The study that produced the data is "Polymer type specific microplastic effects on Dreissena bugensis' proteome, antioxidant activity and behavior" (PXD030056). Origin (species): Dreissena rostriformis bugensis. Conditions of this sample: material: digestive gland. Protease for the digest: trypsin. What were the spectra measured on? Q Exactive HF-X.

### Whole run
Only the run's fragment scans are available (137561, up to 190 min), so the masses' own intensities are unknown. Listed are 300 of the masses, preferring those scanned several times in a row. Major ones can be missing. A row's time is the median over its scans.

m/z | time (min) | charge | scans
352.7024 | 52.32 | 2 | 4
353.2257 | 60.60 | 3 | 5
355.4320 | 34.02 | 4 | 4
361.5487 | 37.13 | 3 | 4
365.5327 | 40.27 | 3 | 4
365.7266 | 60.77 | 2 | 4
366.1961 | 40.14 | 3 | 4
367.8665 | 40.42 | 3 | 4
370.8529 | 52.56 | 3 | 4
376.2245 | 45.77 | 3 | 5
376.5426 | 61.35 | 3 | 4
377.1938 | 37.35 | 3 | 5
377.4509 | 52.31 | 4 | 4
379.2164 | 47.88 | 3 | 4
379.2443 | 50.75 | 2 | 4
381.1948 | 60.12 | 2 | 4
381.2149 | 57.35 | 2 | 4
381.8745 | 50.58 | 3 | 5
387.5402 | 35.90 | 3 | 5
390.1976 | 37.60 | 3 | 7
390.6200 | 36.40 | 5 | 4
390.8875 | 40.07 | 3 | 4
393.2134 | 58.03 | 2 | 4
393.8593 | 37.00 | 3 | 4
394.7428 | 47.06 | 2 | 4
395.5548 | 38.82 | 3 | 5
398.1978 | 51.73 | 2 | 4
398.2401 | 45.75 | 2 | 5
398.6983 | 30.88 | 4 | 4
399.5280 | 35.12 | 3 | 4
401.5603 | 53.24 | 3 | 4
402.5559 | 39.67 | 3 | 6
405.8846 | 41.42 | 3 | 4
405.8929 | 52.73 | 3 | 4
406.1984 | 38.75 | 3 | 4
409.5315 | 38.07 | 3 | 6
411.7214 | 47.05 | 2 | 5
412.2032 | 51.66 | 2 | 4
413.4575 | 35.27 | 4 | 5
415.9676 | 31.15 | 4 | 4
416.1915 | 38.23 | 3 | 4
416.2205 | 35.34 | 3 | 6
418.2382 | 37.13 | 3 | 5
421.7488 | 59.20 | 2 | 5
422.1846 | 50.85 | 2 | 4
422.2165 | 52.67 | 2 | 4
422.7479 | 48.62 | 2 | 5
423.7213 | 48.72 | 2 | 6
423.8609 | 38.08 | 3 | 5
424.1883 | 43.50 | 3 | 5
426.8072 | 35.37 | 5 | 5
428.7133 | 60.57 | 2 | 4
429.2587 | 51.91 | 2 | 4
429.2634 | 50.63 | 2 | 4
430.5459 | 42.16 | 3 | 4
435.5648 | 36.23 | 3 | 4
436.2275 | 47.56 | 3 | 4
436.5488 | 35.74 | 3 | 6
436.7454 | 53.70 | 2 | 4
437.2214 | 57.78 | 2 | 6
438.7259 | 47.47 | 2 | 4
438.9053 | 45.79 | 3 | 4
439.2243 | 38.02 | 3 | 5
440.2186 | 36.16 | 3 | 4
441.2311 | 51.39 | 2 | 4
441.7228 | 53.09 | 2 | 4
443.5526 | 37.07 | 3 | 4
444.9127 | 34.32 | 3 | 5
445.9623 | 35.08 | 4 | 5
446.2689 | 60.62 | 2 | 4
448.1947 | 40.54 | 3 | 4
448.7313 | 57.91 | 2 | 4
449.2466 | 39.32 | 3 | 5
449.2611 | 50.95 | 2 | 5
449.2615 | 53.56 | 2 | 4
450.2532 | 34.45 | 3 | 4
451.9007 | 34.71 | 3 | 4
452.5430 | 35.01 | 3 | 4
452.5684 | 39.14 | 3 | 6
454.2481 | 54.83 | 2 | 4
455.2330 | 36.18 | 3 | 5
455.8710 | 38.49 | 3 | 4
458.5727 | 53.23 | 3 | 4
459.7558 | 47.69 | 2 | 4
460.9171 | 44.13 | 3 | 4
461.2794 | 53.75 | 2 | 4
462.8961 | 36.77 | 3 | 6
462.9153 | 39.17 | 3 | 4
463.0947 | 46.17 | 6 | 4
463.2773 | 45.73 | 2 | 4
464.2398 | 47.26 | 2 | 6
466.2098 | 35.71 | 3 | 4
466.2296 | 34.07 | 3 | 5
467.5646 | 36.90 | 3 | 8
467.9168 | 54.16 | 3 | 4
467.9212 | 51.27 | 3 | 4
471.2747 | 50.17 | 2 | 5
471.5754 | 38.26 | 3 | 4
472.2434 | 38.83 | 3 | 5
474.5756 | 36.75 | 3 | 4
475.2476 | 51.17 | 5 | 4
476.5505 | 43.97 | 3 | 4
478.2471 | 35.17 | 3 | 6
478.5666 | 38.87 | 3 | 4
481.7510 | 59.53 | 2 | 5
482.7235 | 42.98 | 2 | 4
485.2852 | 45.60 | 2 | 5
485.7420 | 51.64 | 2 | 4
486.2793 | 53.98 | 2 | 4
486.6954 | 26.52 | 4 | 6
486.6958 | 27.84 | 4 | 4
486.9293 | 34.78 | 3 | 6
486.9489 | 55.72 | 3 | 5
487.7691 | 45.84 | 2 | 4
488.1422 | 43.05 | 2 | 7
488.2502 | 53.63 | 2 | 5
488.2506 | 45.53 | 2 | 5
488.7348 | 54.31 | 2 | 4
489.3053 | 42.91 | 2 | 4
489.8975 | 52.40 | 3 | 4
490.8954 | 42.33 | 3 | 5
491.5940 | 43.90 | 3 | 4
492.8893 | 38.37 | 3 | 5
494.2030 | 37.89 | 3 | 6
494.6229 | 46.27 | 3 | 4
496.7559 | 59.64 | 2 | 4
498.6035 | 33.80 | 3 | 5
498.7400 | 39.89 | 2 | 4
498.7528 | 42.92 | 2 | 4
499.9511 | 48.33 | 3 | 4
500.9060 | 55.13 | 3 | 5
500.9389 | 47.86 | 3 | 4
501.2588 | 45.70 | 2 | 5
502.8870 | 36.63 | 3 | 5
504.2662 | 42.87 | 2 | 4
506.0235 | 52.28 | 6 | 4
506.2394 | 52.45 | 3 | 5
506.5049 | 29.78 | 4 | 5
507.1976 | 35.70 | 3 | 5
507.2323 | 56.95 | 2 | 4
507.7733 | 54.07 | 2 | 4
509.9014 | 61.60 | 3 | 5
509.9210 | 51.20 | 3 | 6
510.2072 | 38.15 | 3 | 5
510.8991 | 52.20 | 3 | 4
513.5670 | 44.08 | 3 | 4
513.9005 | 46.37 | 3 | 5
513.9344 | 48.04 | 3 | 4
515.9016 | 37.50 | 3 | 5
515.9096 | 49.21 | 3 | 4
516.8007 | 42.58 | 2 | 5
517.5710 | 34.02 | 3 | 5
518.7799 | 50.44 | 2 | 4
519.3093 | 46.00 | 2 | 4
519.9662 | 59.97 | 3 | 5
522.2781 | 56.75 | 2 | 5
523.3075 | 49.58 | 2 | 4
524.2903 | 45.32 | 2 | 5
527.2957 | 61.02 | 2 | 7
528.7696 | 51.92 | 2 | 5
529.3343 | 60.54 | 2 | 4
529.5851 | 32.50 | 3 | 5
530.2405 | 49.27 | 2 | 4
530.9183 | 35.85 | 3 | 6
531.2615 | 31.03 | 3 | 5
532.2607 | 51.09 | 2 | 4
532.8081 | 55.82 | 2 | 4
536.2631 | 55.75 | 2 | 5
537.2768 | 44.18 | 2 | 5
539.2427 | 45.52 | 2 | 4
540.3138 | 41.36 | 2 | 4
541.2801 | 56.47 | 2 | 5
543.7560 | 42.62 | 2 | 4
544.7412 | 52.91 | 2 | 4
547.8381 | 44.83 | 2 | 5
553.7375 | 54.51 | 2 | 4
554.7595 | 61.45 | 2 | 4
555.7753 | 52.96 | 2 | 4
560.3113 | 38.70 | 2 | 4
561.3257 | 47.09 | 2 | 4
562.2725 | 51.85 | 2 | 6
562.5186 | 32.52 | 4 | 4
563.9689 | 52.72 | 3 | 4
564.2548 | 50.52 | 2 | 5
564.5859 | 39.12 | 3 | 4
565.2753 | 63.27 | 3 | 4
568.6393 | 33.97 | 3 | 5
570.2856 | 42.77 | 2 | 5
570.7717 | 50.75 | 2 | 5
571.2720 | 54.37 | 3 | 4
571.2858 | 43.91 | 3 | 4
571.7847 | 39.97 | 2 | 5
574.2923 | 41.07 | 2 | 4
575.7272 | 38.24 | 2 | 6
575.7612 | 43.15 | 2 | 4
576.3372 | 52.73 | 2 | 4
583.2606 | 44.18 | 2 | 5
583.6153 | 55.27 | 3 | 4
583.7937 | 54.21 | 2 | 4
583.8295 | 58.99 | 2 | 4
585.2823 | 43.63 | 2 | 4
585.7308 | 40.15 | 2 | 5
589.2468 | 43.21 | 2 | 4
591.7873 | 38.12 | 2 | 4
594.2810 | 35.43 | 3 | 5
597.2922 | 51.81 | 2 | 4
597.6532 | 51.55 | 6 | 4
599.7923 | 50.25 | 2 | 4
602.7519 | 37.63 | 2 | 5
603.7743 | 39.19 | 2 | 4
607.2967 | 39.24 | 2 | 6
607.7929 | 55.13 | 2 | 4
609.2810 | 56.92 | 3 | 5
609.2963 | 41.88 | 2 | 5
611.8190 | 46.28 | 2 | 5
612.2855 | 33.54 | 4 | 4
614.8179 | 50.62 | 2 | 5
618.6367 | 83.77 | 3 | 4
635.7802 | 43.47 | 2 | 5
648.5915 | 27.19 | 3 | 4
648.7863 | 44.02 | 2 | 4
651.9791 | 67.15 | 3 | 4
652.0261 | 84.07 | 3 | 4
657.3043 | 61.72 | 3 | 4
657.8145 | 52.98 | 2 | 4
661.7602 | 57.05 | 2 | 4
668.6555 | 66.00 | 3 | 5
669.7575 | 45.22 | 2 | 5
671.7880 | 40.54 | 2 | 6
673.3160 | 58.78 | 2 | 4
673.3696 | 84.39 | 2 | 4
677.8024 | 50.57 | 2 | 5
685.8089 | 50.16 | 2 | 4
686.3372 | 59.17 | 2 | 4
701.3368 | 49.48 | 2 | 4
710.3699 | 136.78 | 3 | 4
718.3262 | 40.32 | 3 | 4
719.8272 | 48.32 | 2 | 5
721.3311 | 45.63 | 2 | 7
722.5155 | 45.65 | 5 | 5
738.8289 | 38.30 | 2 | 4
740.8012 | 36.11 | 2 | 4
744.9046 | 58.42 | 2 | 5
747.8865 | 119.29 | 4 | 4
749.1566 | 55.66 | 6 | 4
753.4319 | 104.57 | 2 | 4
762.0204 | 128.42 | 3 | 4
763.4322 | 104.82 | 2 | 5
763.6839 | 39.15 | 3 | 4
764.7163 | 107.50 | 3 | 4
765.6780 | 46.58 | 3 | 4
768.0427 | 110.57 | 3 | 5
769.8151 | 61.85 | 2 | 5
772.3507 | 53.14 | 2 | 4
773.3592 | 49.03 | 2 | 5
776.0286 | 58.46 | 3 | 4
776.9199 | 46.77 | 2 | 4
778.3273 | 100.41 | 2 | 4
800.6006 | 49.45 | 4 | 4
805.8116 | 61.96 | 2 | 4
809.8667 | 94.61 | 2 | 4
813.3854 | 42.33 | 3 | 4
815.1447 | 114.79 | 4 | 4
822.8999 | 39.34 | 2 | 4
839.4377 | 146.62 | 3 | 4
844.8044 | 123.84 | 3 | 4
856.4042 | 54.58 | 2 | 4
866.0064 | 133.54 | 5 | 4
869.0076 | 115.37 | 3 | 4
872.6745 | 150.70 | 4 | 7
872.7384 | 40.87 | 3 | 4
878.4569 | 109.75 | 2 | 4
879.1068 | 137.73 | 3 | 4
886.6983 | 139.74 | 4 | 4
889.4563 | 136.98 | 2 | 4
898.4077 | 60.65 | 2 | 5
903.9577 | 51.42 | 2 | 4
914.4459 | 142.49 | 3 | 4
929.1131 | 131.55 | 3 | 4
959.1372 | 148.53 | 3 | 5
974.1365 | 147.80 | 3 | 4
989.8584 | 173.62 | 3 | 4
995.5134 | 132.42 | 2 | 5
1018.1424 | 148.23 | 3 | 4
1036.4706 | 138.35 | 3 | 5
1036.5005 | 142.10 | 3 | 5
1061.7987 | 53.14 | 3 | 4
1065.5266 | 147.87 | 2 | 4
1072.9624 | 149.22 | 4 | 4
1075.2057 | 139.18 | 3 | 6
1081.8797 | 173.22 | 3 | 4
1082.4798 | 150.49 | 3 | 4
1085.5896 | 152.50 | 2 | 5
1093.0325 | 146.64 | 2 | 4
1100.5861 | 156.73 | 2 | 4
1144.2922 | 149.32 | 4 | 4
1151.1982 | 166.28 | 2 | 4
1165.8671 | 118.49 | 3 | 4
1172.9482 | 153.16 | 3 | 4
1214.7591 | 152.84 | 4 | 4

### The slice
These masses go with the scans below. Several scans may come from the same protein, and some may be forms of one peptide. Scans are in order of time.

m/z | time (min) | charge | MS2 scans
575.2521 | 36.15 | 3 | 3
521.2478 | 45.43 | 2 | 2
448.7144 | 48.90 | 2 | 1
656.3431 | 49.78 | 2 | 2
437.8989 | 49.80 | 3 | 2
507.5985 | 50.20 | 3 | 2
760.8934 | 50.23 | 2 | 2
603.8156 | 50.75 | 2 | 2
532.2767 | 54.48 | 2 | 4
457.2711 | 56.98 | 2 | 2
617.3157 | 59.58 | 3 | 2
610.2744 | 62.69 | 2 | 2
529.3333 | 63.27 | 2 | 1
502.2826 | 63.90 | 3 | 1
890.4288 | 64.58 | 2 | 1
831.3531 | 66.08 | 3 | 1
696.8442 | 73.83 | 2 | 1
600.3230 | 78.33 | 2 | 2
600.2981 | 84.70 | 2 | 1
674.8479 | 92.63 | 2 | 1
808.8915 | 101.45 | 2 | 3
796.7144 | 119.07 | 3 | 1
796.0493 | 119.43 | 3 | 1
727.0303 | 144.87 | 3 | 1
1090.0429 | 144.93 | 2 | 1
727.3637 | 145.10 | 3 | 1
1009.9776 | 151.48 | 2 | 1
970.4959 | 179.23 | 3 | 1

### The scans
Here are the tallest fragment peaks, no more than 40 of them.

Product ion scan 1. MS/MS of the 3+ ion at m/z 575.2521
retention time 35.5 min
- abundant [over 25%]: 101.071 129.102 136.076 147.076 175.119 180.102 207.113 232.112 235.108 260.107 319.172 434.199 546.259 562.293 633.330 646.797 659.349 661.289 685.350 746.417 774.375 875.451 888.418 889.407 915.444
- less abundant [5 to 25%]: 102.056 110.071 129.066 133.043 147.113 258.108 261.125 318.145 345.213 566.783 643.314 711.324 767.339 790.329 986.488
Shortlist: {"SSQEC[Carbamidomethyl]EQEIAKDSGR": "90%"}
Source protein: Vitellogenin domain-containing protein (DPMN_085284, A0A9D3YGL5, Dreissena polymorpha)
Explained peaks: y6 = 633.330; y1 = 175.119; Q immonium = 101.071; y3 = 319.172; a2 = 147.076; y7 = 746.417; y4 = 434.199; y8 = 875.451; y5 = 562.293; y11^2 = 646.797; y12^2 = 711.324; y9-NH3 = 986.488; y10^2 = 566.783; C(cam) immonium = 133.043; E immonium = 102.056

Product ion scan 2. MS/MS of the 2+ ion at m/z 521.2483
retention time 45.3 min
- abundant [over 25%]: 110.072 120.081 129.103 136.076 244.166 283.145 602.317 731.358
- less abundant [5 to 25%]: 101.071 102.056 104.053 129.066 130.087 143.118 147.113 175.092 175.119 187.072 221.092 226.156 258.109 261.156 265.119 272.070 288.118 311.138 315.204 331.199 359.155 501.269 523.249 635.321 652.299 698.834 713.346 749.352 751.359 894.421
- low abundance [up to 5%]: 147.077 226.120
Shortlist: {"FYETGEAPK": "99%"}
Source protein: Nucleolar protein 56 (DPMN_168281, A0A9D4IVS5, Dreissena polymorpha)
Explained peaks: Y immonium = 136.076; F immonium = 120.081; a2 = 283.145; y2 = 244.166; y7 = 731.358; y1-H2O = 129.103; y6 = 602.317; y1 = 147.113; y3 = 315.204; y8 = 894.421; y7-H2O = 713.346; y2-H2O = 226.156; y5 = 501.269; b2 = 311.138; y1-NH3 = 130.087; E immonium = 102.056; int GE = 187.072; int GEA = 258.109; int TGEA = 359.155; int ETG = 288.118

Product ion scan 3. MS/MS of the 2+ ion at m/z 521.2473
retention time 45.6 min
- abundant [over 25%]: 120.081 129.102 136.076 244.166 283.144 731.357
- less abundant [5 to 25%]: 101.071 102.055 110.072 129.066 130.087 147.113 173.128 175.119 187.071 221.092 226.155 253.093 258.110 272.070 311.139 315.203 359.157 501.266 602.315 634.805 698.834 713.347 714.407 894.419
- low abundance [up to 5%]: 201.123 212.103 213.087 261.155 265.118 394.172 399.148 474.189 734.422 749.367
Same precursor as scan 2 and at about the same time. Recurring here: that scan's b2, y1, y2, y3, y5, y6, y7 and y8.
Shortlist: {"FYETGEAPK": "99%"}
Source protein: Nucleolar protein 56 (DPMN_168281, A0A9D4IVS5, Dreissena polymorpha)
Explained peaks: Y immonium = 136.076; F immonium = 120.081; a2 = 283.144; y2 = 244.166; y1-H2O = 129.102; y7 = 731.357; y6 = 602.315; y1 = 147.113; y3 = 315.203; y8 = 894.419; y7-H2O = 713.347; y2-H2O = 226.155; b2 = 311.139; y1-NH3 = 130.087; y5 = 501.266; int GEA = 258.110; int GE = 187.071; E immonium = 102.055; int TGEA = 359.157

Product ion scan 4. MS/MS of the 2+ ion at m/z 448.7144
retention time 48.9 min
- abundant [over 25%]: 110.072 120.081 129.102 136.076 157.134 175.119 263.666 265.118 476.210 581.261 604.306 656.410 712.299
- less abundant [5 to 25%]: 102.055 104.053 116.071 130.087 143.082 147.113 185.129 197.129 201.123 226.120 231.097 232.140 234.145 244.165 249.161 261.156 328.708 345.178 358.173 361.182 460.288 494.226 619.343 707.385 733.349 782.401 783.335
Shortlist: {"LAMSMESK": "95%"}
Source protein: Vitellogenin domain-containing protein (DPMN_085284, A0A9D3YGL5, Dreissena polymorpha)
Explained peaks: y1-H2O = 129.102; a2 = 157.134; y6 = 712.299; y5 = 581.261; y2 = 234.145; y1 = 147.113; y7 = 783.335; b2 = 185.129; y1-NH3 = 130.087; M immonium = 104.053; E immonium = 102.055; y3-H2O = 345.178; y4 = 494.226

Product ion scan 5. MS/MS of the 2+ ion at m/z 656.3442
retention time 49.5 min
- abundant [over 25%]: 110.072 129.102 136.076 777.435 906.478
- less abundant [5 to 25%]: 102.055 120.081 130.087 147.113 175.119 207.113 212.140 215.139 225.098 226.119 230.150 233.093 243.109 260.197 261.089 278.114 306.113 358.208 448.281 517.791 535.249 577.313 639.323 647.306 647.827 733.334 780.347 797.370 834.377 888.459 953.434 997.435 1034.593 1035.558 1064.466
Shortlist: not identified

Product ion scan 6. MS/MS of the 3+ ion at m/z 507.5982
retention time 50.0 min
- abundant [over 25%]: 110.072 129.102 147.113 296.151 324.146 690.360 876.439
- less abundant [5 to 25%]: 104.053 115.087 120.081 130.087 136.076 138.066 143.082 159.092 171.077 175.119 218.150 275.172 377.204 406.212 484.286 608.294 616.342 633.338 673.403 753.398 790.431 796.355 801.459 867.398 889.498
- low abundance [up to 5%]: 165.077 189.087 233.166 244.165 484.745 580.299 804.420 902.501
Shortlist: {"AASTETAVDTIKADK": "90%"}
Source protein: Vitellogenin domain-containing protein (DPMN_085284, A0A9D3YGL5, Dreissena polymorpha)
Explained peaks: y1-H2O = 129.102; y1 = 147.113; y1-NH3 = 130.087; b2 = 143.082; a2 = 115.087; y7 = 790.431; y8 = 889.498

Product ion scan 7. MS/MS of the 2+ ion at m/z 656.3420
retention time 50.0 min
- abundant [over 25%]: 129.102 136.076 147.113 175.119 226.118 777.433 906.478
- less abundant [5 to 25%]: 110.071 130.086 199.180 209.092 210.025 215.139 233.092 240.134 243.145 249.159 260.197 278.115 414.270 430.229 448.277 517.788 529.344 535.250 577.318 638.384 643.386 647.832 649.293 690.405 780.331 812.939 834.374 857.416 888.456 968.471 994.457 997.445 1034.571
Shortlist: no confident match

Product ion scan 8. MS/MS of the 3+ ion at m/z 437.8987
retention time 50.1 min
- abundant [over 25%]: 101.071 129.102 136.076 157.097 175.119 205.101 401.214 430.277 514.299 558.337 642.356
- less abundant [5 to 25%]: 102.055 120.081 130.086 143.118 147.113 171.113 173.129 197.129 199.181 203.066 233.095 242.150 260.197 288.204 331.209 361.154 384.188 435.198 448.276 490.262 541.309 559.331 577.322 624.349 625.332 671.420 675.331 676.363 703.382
Shortlist: no reliable match

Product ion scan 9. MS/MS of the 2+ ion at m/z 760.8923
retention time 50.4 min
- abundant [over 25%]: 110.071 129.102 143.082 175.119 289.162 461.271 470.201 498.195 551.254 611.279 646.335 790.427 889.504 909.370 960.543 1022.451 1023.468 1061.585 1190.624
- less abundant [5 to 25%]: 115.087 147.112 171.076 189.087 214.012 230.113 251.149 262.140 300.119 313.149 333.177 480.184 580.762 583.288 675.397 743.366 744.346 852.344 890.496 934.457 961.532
Same neutral mass as scan 6, at another charge and at about the same time. Recurring here: that scan's b2, y1, y7 and y8.
Shortlist: {"AASTETAVDTIKADK": "99%"}
Source protein: Vitellogenin domain-containing protein (DPMN_085284, A0A9D3YGL5, Dreissena polymorpha)
Explained peaks: y12^2 = 646.335; y10 = 1061.585; y7 = 790.427; y8 = 889.504; y1-H2O = 129.102; y9 = 960.543; y4 = 461.271; b2 = 143.082; y11 = 1190.624; y3 = 333.177; b4-H2O = 313.149; a2 = 115.087; y6 = 675.397; y1 = 147.112; int ST-H2O = 171.076; y2 = 262.140; int ST = 189.087; b3 = 230.113

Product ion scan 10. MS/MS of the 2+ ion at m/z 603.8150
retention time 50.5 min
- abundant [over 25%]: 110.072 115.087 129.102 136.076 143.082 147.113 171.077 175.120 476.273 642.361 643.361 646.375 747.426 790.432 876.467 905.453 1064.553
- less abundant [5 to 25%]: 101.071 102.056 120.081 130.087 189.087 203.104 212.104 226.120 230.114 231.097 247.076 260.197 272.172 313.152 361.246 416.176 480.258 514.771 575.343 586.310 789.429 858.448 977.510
Against scan 9, this peptide measures about 314.15 Da lighter. Shared peaks include that scan's b2, b3 and y1. Shifted by that mass: that scan's y6 to 361.246 (y3 here), y7 to 476.273 (y4 here), y8 to 575.343 (y5 here), y9 to 646.375 (y6 here), y10 to 747.426 (y7 here).
Shortlist: {"AASTETAVDTIK": "99%"}
Source protein: Vitellogenin domain-containing protein (DPMN_085284, A0A9D3YGL5, Dreissena polymorpha)
Explained peaks: y1-H2O = 129.102; y7 = 747.426; b2 = 143.082; y1 = 147.113; y8 = 876.467; a2 = 115.087; y6 = 646.375; y10 = 1064.553; y4 = 476.273; int ST-H2O = 171.077; y5 = 575.343; y3 = 361.246; y9 = 977.510; b3 = 230.114; y1-NH3 = 130.087; E immonium = 102.056; int TE = 231.097; b3-H2O = 212.104; int ST = 189.087; y8-H2O = 858.448; y9-H2O^2 = 480.258; int TE-CO = 203.104; b4-H2O = 313.152; y2 = 260.197

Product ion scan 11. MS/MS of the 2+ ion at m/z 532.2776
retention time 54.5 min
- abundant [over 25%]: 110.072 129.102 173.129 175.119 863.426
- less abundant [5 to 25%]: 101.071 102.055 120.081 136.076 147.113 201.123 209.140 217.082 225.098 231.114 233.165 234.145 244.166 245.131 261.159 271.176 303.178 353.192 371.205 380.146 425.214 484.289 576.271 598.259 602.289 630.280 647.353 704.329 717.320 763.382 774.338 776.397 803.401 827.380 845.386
Shortlist: {"SLSEYLHSK": "90%"}
Source protein: Nucleolar protein 56 (DPMN_168281, A0A9D4IVS5, Dreissena polymorpha)
Explained peaks: a2 = 173.129; H immonium = 110.072; y7 = 863.426; y1-H2O = 129.102; b2 = 201.123; Y immonium = 136.076; y3 = 371.205; y5 = 647.353; y1 = 147.113; E immonium = 102.055; y2 = 234.145; int SE = 217.082; y4 = 484.289; int HS = 225.098; y6 = 776.397; y3-H2O = 353.192; int SEY = 380.146

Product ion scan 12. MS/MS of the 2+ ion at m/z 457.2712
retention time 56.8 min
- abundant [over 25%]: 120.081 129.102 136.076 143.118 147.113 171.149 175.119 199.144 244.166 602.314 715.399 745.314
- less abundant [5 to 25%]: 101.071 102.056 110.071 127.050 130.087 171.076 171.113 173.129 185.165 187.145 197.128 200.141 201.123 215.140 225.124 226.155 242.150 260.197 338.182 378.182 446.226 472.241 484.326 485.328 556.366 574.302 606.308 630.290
Shortlist: {"VVLGVSDPK": "99%"}
Source protein: Nucleolar protein 56 (DPMN_168281, A0A9D4IVS5, Dreissena polymorpha)
Explained peaks: y2 = 244.166; a2 = 171.149; y1-H2O = 129.102; y7 = 715.399; b2 = 199.144; y1 = 147.113; y6 = 602.314; y2-H2O = 226.155; y1-NH3 = 130.087; y4 = 446.226

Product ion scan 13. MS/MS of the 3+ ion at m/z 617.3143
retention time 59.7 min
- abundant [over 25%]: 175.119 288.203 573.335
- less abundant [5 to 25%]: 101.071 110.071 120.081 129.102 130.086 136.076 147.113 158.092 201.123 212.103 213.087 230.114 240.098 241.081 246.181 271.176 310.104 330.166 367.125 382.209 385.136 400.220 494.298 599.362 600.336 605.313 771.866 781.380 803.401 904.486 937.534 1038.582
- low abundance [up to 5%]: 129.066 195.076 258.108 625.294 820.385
Shortlist: {"QESGATTHTTQTLTFVK": "90%"}
Source protein: Vitellogenin domain-containing protein (DPMN_085284, A0A9D3YGL5, Dreissena polymorpha)
Explained peaks: y1-H2O = 129.102; F immonium = 120.081; y1 = 147.113; H immonium = 110.071; y1-NH3 = 130.086; a1 = 101.071; b2-NH3 = 241.081; a2 = 230.114; b2-H2O = 240.098; y9 = 1038.582; y2 = 246.181; y8 = 937.534; y4 = 494.298; b4-NH3 = 385.136; b2 = 258.108

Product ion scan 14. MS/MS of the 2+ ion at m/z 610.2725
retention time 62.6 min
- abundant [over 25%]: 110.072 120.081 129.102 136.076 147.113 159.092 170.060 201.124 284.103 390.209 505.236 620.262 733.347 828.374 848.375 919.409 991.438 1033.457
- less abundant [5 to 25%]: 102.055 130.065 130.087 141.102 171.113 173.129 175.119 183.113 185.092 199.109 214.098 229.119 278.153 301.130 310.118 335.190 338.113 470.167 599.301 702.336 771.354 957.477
Shortlist: unidentified

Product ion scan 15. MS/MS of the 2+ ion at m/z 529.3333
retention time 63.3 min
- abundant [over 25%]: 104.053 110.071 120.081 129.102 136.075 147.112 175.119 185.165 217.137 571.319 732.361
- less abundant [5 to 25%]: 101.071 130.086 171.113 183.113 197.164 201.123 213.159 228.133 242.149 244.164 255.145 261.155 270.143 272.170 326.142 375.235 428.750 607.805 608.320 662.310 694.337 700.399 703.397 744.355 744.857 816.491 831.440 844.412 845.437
Shortlist: {"KIISLLENK": "90%"}
Source protein: Vitellogenin domain-containing protein (DPMN_085284, A0A9D3YGL5, Dreissena polymorpha)
Explained peaks: y1-H2O = 129.102; y1 = 147.112; y7 = 816.491; y2 = 261.155; y1-NH3 = 130.086; y6 = 703.397

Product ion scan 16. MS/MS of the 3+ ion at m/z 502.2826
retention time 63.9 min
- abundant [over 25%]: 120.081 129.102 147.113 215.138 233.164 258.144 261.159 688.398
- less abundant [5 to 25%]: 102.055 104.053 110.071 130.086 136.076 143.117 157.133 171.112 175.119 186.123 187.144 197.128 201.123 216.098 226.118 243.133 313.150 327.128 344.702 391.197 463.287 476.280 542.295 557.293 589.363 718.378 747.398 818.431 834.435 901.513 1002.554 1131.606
Shortlist: {"LFIETNVPQSSK[Methyl]K": "85%"}
Source protein: Nucleolar protein 56 (DPMN_168281, A0A9D4IVS5, Dreissena polymorpha)
Explained peaks: y6 = 688.398; F immonium = 120.081; a2 = 233.164; y1-H2O = 129.102; b2 = 261.159; y1 = 147.113; int IE-CO = 215.138; int IE = 243.133; y1-NH3 = 130.086; int TN = 216.098; y9 = 1002.554; y6^2 = 344.702; int PQ = 226.118; y4 = 463.287; int PQSSK[Methyl] = 542.295; y10 = 1131.606; y8 = 901.513; int VP = 197.128; E immonium = 102.055; b6 = 718.378; int PQS = 313.150; y10-H2O^2 = 557.293

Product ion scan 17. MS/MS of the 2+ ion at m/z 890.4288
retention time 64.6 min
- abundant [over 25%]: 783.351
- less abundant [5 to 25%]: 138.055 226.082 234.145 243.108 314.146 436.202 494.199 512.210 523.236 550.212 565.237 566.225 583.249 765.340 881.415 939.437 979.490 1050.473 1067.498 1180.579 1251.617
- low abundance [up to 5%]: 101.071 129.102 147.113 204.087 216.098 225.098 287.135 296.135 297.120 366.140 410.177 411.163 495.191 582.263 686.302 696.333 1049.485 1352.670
Shortlist: {"QNANTAIQGVPYSSDSK": "99%"}
Source protein: Vitellogenin domain-containing protein (DPMN_085284, A0A9D3YGL5, Dreissena polymorpha)
Explained peaks: y7 = 783.351; y9 = 939.437; y10-NH3 = 1050.473; y5 = 523.236; b5-NH3 = 512.210; int PYSSD = 550.212; y2 = 234.145; b2 = 243.108; y11 = 1180.579; y7-H2O = 765.340; y10 = 1067.498; precursor-H2O^2 = 881.415; y4 = 436.202; b2-NH3 = 226.082; b6-NH3 = 583.249; y12 = 1251.617; b3 = 314.146; b10-H2O = 979.490; b7-NH3 = 696.333; b6-H2O = 582.263; b3-NH3 = 297.120; b3-H2O = 296.135; b4-NH3 = 411.163; b2-H2O = 225.098; y1 = 147.113; y13 = 1352.670; int NT = 216.098; y10-H2O = 1049.485; b4-H2O = 410.177; a1 = 101.071; y6 = 686.302; int ANT = 287.135; y1-H2O = 129.102

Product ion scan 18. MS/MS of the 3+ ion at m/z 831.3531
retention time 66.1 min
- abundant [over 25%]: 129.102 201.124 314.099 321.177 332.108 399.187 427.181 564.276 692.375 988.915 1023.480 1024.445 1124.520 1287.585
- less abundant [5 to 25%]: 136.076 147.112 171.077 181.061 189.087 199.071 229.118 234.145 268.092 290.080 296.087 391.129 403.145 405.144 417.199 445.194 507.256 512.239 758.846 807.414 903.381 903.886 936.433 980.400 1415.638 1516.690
Shortlist: {"ESDIAGNC[Carbamidomethyl]ETQYTSEDKGWSSK": "99%"}
Source protein: Vitellogenin domain-containing protein (DPMN_085284, A0A9D3YGL5, Dreissena polymorpha)
Explained peaks: b3 = 332.108; b3-H2O = 314.099; y18^2 = 1024.445; y10 = 1124.520; y11 = 1287.585; y5 = 564.276; y17^2 = 988.915; int DI-CO = 201.124; y3 = 321.177; y6 = 692.375; y9 = 1023.480; b4-H2O = 427.181; y1-H2O = 129.102; y15^2 M+1 = 903.886; y2 = 234.145; a4 = 417.199; b2-H2O = 199.071; int C[Carbamidomethyl]E = 290.080; y13 = 1516.690; y15^2 = 903.381; a2 = 189.087; y17-NH3^2 = 980.400; y4 = 507.256; y8 = 936.433; int DI = 229.118; b4 = 445.194; y12 = 1415.638; y13^2 = 758.846; Y immonium = 136.076; y1 = 147.112; y9^2 = 512.239; int C[Carbamidomethyl]ET = 391.129

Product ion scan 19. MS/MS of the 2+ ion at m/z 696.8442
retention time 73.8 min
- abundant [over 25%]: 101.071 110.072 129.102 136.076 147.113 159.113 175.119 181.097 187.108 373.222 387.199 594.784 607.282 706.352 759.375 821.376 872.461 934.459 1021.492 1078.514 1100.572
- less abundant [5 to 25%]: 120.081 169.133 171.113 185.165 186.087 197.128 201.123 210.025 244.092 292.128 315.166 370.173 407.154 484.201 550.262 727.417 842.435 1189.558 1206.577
Shortlist: {"SVQGSLDVGYPDR": "99%"}
Source protein: Vitellogenin domain-containing protein (DPMN_085284, A0A9D3YGL5, Dreissena polymorpha)
Explained peaks: a2 = 159.113; y10 = 1078.514; y5 = 607.282; Y immonium = 136.076; y6 = 706.352; y1 = 175.119; y3 = 387.199; y7 = 821.376; Q immonium = 101.071; b2 = 187.108; y11-H2O^2 = 594.784; y8 = 934.459; y9 = 1021.492; y11-NH3 = 1189.558; y3-NH3 = 370.173; y11 = 1206.577; y4 = 550.262; int SL = 201.123; int QG = 186.087; b3 = 315.166

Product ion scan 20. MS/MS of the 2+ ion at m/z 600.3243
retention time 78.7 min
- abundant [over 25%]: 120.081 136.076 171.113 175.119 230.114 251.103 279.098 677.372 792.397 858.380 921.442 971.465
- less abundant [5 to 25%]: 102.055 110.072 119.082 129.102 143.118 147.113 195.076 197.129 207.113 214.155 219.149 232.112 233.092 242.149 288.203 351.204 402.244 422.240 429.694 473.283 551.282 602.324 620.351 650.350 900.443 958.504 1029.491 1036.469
Shortlist: {"QINLEAQLDR": "90%"}
Source protein: Vitellogenin domain-containing protein (DPMN_085284, A0A9D3YGL5, Dreissena polymorpha)
Explained peaks: y1 = 175.119; y8 = 958.504; b2 = 242.149; y5 = 602.324; a2 = 214.155; E immonium = 102.055
Probably co-isolated: VAESYVEAFGK/2 at m/z 600.30, with y1 = 147.113; b2 = 171.113; y3 = 351.204; y4 = 422.240; y5 = 551.282; y6 = 650.350; y8 = 900.443; y9 = 1029.491

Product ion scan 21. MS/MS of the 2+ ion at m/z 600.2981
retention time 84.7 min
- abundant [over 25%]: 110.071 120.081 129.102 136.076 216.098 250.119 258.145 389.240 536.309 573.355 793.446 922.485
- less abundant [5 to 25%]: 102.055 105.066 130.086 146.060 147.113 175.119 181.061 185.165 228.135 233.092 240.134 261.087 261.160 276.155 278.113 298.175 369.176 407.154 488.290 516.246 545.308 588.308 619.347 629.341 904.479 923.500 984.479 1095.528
Shortlist: {"NYEGSIFLEK": "99%"}
Source protein: Vitellogenin domain-containing protein (DPMN_085284, A0A9D3YGL5, Dreissena polymorpha)
Explained peaks: a2 = 250.119; Y immonium = 136.076; y1-H2O = 129.102; F immonium = 120.081; y7 = 793.446; y8 = 922.485; y2-H2O = 258.145; y3 = 389.240; y4 = 536.309; y1 = 147.113; b2 = 278.113; E immonium = 102.055; b2-NH3 = 261.087; y2 = 276.155; y1-NH3 = 130.086; y8-H2O = 904.479; int IF = 261.160; b3 = 407.154

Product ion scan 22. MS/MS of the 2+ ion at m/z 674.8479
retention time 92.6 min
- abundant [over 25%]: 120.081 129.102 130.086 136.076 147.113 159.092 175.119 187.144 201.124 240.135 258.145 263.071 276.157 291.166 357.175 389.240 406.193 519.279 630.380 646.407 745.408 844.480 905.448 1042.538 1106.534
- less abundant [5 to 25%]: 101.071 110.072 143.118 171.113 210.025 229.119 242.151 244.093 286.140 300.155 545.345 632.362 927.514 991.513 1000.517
Shortlist: {"VSASVNDMGSLIR": "75%"}
Source protein: BLOC-1-related complex subunit 7 (DPMN_163504, A0A9D4ETE4, Dreissena polymorpha), if the peptide is right
Explained peaks: y8 = 905.448; b3 = 258.145; y1 = 175.119; b3-H2O = 240.135; y5 = 545.345

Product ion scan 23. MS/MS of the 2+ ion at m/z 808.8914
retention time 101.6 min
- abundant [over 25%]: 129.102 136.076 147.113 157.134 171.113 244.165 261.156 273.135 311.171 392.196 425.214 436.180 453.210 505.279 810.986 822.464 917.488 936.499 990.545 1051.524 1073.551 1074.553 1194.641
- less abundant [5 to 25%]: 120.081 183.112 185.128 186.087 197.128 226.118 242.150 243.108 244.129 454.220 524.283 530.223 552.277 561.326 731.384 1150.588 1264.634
Shortlist: no confident match

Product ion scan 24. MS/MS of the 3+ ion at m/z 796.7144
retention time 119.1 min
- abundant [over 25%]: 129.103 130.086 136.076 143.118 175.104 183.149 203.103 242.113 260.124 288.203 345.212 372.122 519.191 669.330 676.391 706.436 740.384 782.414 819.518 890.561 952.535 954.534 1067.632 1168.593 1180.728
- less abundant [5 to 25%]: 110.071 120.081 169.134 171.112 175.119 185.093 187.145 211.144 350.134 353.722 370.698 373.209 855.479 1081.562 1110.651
Shortlist: {"SGTNALDNMNSISEGIIHEDLR via the M+2 peak": "60%", "SGTN[Deamidated]ALDNMNSISEGIIHEDLR via the M+1 peak": "15%", "SGTNALDN[Deamidated]MNSISEGIIHEDLR via the M+1 peak": "10%", "SGTNALDNMN[Deamidated]SISEGIIHEDLR via the M+1 peak": "5%"}
Source protein: Nucleolar protein 56 (DPMN_168281, A0A9D4IVS5, Dreissena polymorpha)
Explained peaks, assuming the first: y2 = 288.203; y10 = 1168.593; y5 = 669.330; y6 = 782.414; y1 = 175.119; H immonium = 110.071; y9 = 1081.562

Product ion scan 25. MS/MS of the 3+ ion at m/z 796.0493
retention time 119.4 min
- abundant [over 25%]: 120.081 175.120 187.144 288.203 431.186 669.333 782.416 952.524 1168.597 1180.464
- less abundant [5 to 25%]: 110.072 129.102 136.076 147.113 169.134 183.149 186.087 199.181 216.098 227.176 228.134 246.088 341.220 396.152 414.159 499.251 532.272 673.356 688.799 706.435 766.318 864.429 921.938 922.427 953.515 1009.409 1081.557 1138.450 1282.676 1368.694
Shortlist: {"SGTNALDNMNSISEGIIHEDLR": "99%"}
Source protein: Nucleolar protein 56 (DPMN_168281, A0A9D4IVS5, Dreissena polymorpha)
Explained peaks: y2 = 288.203; y10 = 1168.597; y5 = 669.333; y6 = 782.416; y8 = 952.524; y1 = 175.120; b5 = 431.186; b5-NH3 = 414.159; y4 = 532.272; int II-CO = 199.181; y9 = 1081.557; y12 = 1368.694; int TN = 216.098; y16^2 = 921.938; int NA = 186.087; int II = 227.176; H immonium = 110.072; y15^2 = 864.429

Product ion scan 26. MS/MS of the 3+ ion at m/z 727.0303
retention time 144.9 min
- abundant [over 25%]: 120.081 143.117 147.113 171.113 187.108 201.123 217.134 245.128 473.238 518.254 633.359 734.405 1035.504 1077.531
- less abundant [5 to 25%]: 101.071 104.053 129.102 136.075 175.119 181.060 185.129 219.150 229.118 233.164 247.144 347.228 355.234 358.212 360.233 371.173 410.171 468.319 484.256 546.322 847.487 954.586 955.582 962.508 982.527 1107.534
Shortlist: {"GILSMIQNNMDDITSAQTVK": "90%"}
Source protein: Vitellogenin domain-containing protein (DPMN_085284, A0A9D3YGL5, Dreissena polymorpha)
Explained peaks: y7 = 734.405; y6 = 633.359; a2 = 143.117; b2 = 171.113; y1 = 147.113; y10 = 1077.531; y9 = 962.508; y1-H2O = 129.102; y5 = 546.322; y3 = 347.228; Q immonium = 101.071; M immonium = 104.053; y8 = 847.487; b5-H2O = 484.256

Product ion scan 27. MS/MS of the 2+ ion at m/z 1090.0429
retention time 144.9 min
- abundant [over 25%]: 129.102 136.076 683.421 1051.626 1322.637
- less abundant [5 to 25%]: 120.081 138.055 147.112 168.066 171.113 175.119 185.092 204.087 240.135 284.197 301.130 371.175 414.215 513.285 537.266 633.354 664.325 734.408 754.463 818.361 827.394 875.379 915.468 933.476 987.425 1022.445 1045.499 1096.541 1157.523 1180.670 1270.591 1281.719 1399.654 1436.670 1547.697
Same neutral mass as scan 26, in a different charge state and at about the same time. Shared peaks include scan 26's b2, y1, y6 and y7.
Shortlist: {"GILSMIQNNMDDITSAQTVK": "90%"}
Source protein: Vitellogenin domain-containing protein (DPMN_085284, A0A9D3YGL5, Dreissena polymorpha)
Explained peaks: y12 = 1322.637; y1-H2O = 129.102; y7 = 734.408; y6 = 633.354; y1 = 147.112; y14-NH3 = 1547.697; b2 = 171.113; y13 = 1436.670; b3 = 284.197

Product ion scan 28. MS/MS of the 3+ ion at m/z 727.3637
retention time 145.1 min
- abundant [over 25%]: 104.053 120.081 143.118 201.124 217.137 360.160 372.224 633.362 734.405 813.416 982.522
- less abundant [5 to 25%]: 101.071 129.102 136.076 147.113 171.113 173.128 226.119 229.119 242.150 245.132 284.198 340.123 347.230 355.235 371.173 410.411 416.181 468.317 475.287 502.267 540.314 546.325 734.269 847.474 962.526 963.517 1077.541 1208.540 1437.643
Shortlist: {"GILSMIQNNMDDITSAQTVK via the M+1 peak": "95%"}
Source protein: Vitellogenin domain-containing protein (DPMN_085284, A0A9D3YGL5, Dreissena polymorpha)
Explained peaks: y7 = 734.405; a2 = 143.118; y6 = 633.362; M immonium = 104.053; y1 = 147.113; b2 = 171.113; Q immonium = 101.071; y10 = 1077.541; y9 = 962.526; y1-H2O = 129.102; y5 = 546.325; b3 = 284.198; b5 = 502.267; y4 = 475.287; y3 = 347.230

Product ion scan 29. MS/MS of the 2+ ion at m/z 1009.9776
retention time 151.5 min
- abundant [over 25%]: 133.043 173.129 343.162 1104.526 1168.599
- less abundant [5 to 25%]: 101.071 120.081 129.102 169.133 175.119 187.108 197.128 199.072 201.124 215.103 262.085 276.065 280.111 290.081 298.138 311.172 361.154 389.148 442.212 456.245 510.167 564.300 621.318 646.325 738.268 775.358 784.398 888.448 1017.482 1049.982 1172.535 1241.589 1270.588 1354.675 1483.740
Shortlist: {"IDC[Carbamidomethyl]FSDIPTSVYGEFLR": "90%"}
Source protein: Nucleolar protein 56 (DPMN_168281, A0A9D4IVS5, Dreissena polymorpha)
Explained peaks: y10 = 1168.599; C(cam) immonium = 133.043; a2 = 201.124; b3 = 389.148; F immonium = 120.081; a3 = 361.154; y1 = 175.119; int DC[Carbamidomethyl]FS = 510.167; y13 = 1483.740; y6 = 784.398

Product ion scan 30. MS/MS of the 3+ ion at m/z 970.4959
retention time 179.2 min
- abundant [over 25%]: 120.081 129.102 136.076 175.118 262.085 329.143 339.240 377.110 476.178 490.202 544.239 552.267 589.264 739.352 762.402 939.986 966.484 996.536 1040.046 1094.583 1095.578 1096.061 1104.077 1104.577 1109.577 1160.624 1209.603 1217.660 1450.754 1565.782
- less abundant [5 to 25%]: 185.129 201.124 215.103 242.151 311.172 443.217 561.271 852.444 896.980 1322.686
Shortlist: {"VDNM[Oxidation]IIQSISLLDQLDKNINTFAMR via the M+1 peak": "60%", "VDNM[Oxidation]IIQ[Deamidated]SISLLDQLDKNINTFAMR": "25%"}
Source protein: Nucleolar protein 56 (DPMN_168281, A0A9D4IVS5, Dreissena polymorpha)
Explained peaks, assuming the first: b4 = 476.178; y19-NH3^2 = 1095.578; y20^2 = 1160.624; y19^2 M+1 = 1104.577; y18^2 = 1040.046; b3 = 329.143; y16^2 = 939.986; int DNM[Oxidation] = 377.110; F immonium = 120.081; y19^2 = 1104.077; y6 = 739.352; y9 = 1094.583; y10 = 1209.603; y8 = 966.484; int NM[Oxidation] = 262.085; b5 = 589.264; y1 = 175.118; y17^2 = 996.536; y12 = 1450.754; y13 = 1565.782; a5 = 561.271; int IQ = 242.151; int SI = 201.124; y11 = 1322.686; y7 = 852.444; b2 = 215.103

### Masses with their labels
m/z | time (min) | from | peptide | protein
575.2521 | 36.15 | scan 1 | SSQEC[Carbamidomethyl]EQEIAKDSGR | Vitellogenin domain-containing protein (A0A9D3YGL5)
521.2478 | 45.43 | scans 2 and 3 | FYETGEAPK | Nucleolar protein 56 (A0A9D4IVS5)
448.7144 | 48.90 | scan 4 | LAMSMESK | Vitellogenin domain-containing protein (A0A9D3YGL5)
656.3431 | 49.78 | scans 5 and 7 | unlabelled | -
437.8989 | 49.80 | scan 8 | unlabelled | -
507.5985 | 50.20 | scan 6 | AASTETAVDTIKADK | Vitellogenin domain-containing protein (A0A9D3YGL5)
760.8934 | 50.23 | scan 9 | AASTETAVDTIKADK | Vitellogenin domain-containing protein (A0A9D3YGL5)
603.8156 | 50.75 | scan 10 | AASTETAVDTIK | Vitellogenin domain-containing protein (A0A9D3YGL5)
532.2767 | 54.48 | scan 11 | SLSEYLHSK | Nucleolar protein 56 (A0A9D4IVS5)
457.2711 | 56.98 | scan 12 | VVLGVSDPK | Nucleolar protein 56 (A0A9D4IVS5)
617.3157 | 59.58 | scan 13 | QESGATTHTTQTLTFVK | Vitellogenin domain-containing protein (A0A9D3YGL5)
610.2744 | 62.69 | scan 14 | unlabelled | -
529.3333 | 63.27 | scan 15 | KIISLLENK | Vitellogenin domain-containing protein (A0A9D3YGL5)
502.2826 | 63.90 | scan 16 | LFIETNVPQSSK[Methyl]K | Nucleolar protein 56 (A0A9D4IVS5)
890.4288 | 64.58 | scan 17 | QNANTAIQGVPYSSDSK | Vitellogenin domain-containing protein (A0A9D3YGL5)
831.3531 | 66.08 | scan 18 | ESDIAGNC[Carbamidomethyl]ETQYTSEDKGWSSK | Vitellogenin domain-containing protein (A0A9D3YGL5)
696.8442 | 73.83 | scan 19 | SVQGSLDVGYPDR | Vitellogenin domain-containing protein (A0A9D3YGL5)
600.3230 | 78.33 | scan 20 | QINLEAQLDR | Vitellogenin domain-containing protein (A0A9D3YGL5)
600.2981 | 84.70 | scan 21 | NYEGSIFLEK | Vitellogenin domain-containing protein (A0A9D3YGL5)
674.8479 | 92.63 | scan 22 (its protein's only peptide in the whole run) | VSASVNDMGSLIR (uncertain) | BLOC-1-related complex subunit 7 (A0A9D4ETE4), if the peptide is right (rests on one peptide)
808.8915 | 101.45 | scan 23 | unlabelled | -
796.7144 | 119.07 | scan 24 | SGTNALDNMNSISEGIIHEDLR via the M+2 peak (uncertain) | Nucleolar protein 56 (A0A9D4IVS5)
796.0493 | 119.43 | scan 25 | SGTNALDNMNSISEGIIHEDLR | Nucleolar protein 56 (A0A9D4IVS5)
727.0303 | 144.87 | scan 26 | GILSMIQNNMDDITSAQTVK | Vitellogenin domain-containing protein (A0A9D3YGL5)
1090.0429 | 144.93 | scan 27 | GILSMIQNNMDDITSAQTVK | Vitellogenin domain-containing protein (A0A9D3YGL5)
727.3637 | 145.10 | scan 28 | GILSMIQNNMDDITSAQTVK via the M+1 peak | Vitellogenin domain-containing protein (A0A9D3YGL5)
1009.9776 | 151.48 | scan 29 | IDC[Carbamidomethyl]FSDIPTSVYGEFLR | Nucleolar protein 56 (A0A9D4IVS5)
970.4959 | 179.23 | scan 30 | VDNM[Oxidation]IIQSISLLDQLDKNINTFAMR via the M+1 peak (uncertain) | Nucleolar protein 56 (A0A9D4IVS5)

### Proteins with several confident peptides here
- Scans 1, 4, 6, 9, 10, 13, 15, 17, 18, 19, 20, 21, 26, 27 and 28: 12 peptides of Vitellogenin domain-containing protein (DPMN_085284, A0A9D3YGL5, Dreissena polymorpha). These scans cover residues 148-189, 204-220, 229-243, 261-277, 462-470, 627-636, 705-719, 1292-1299, 1336-1345 and 1521-1533 of its 1638 residues.
- Scans 2, 3, 11, 12, 16, 24, 25, 29 and 30: 7 peptides of Nucleolar protein 56 (DPMN_168281, A0A9D4IVS5, Dreissena polymorpha). These scans cover residues 57-91, 94-102, 167-191, 283-291, 385-401 and 410-418 of its 538 residues.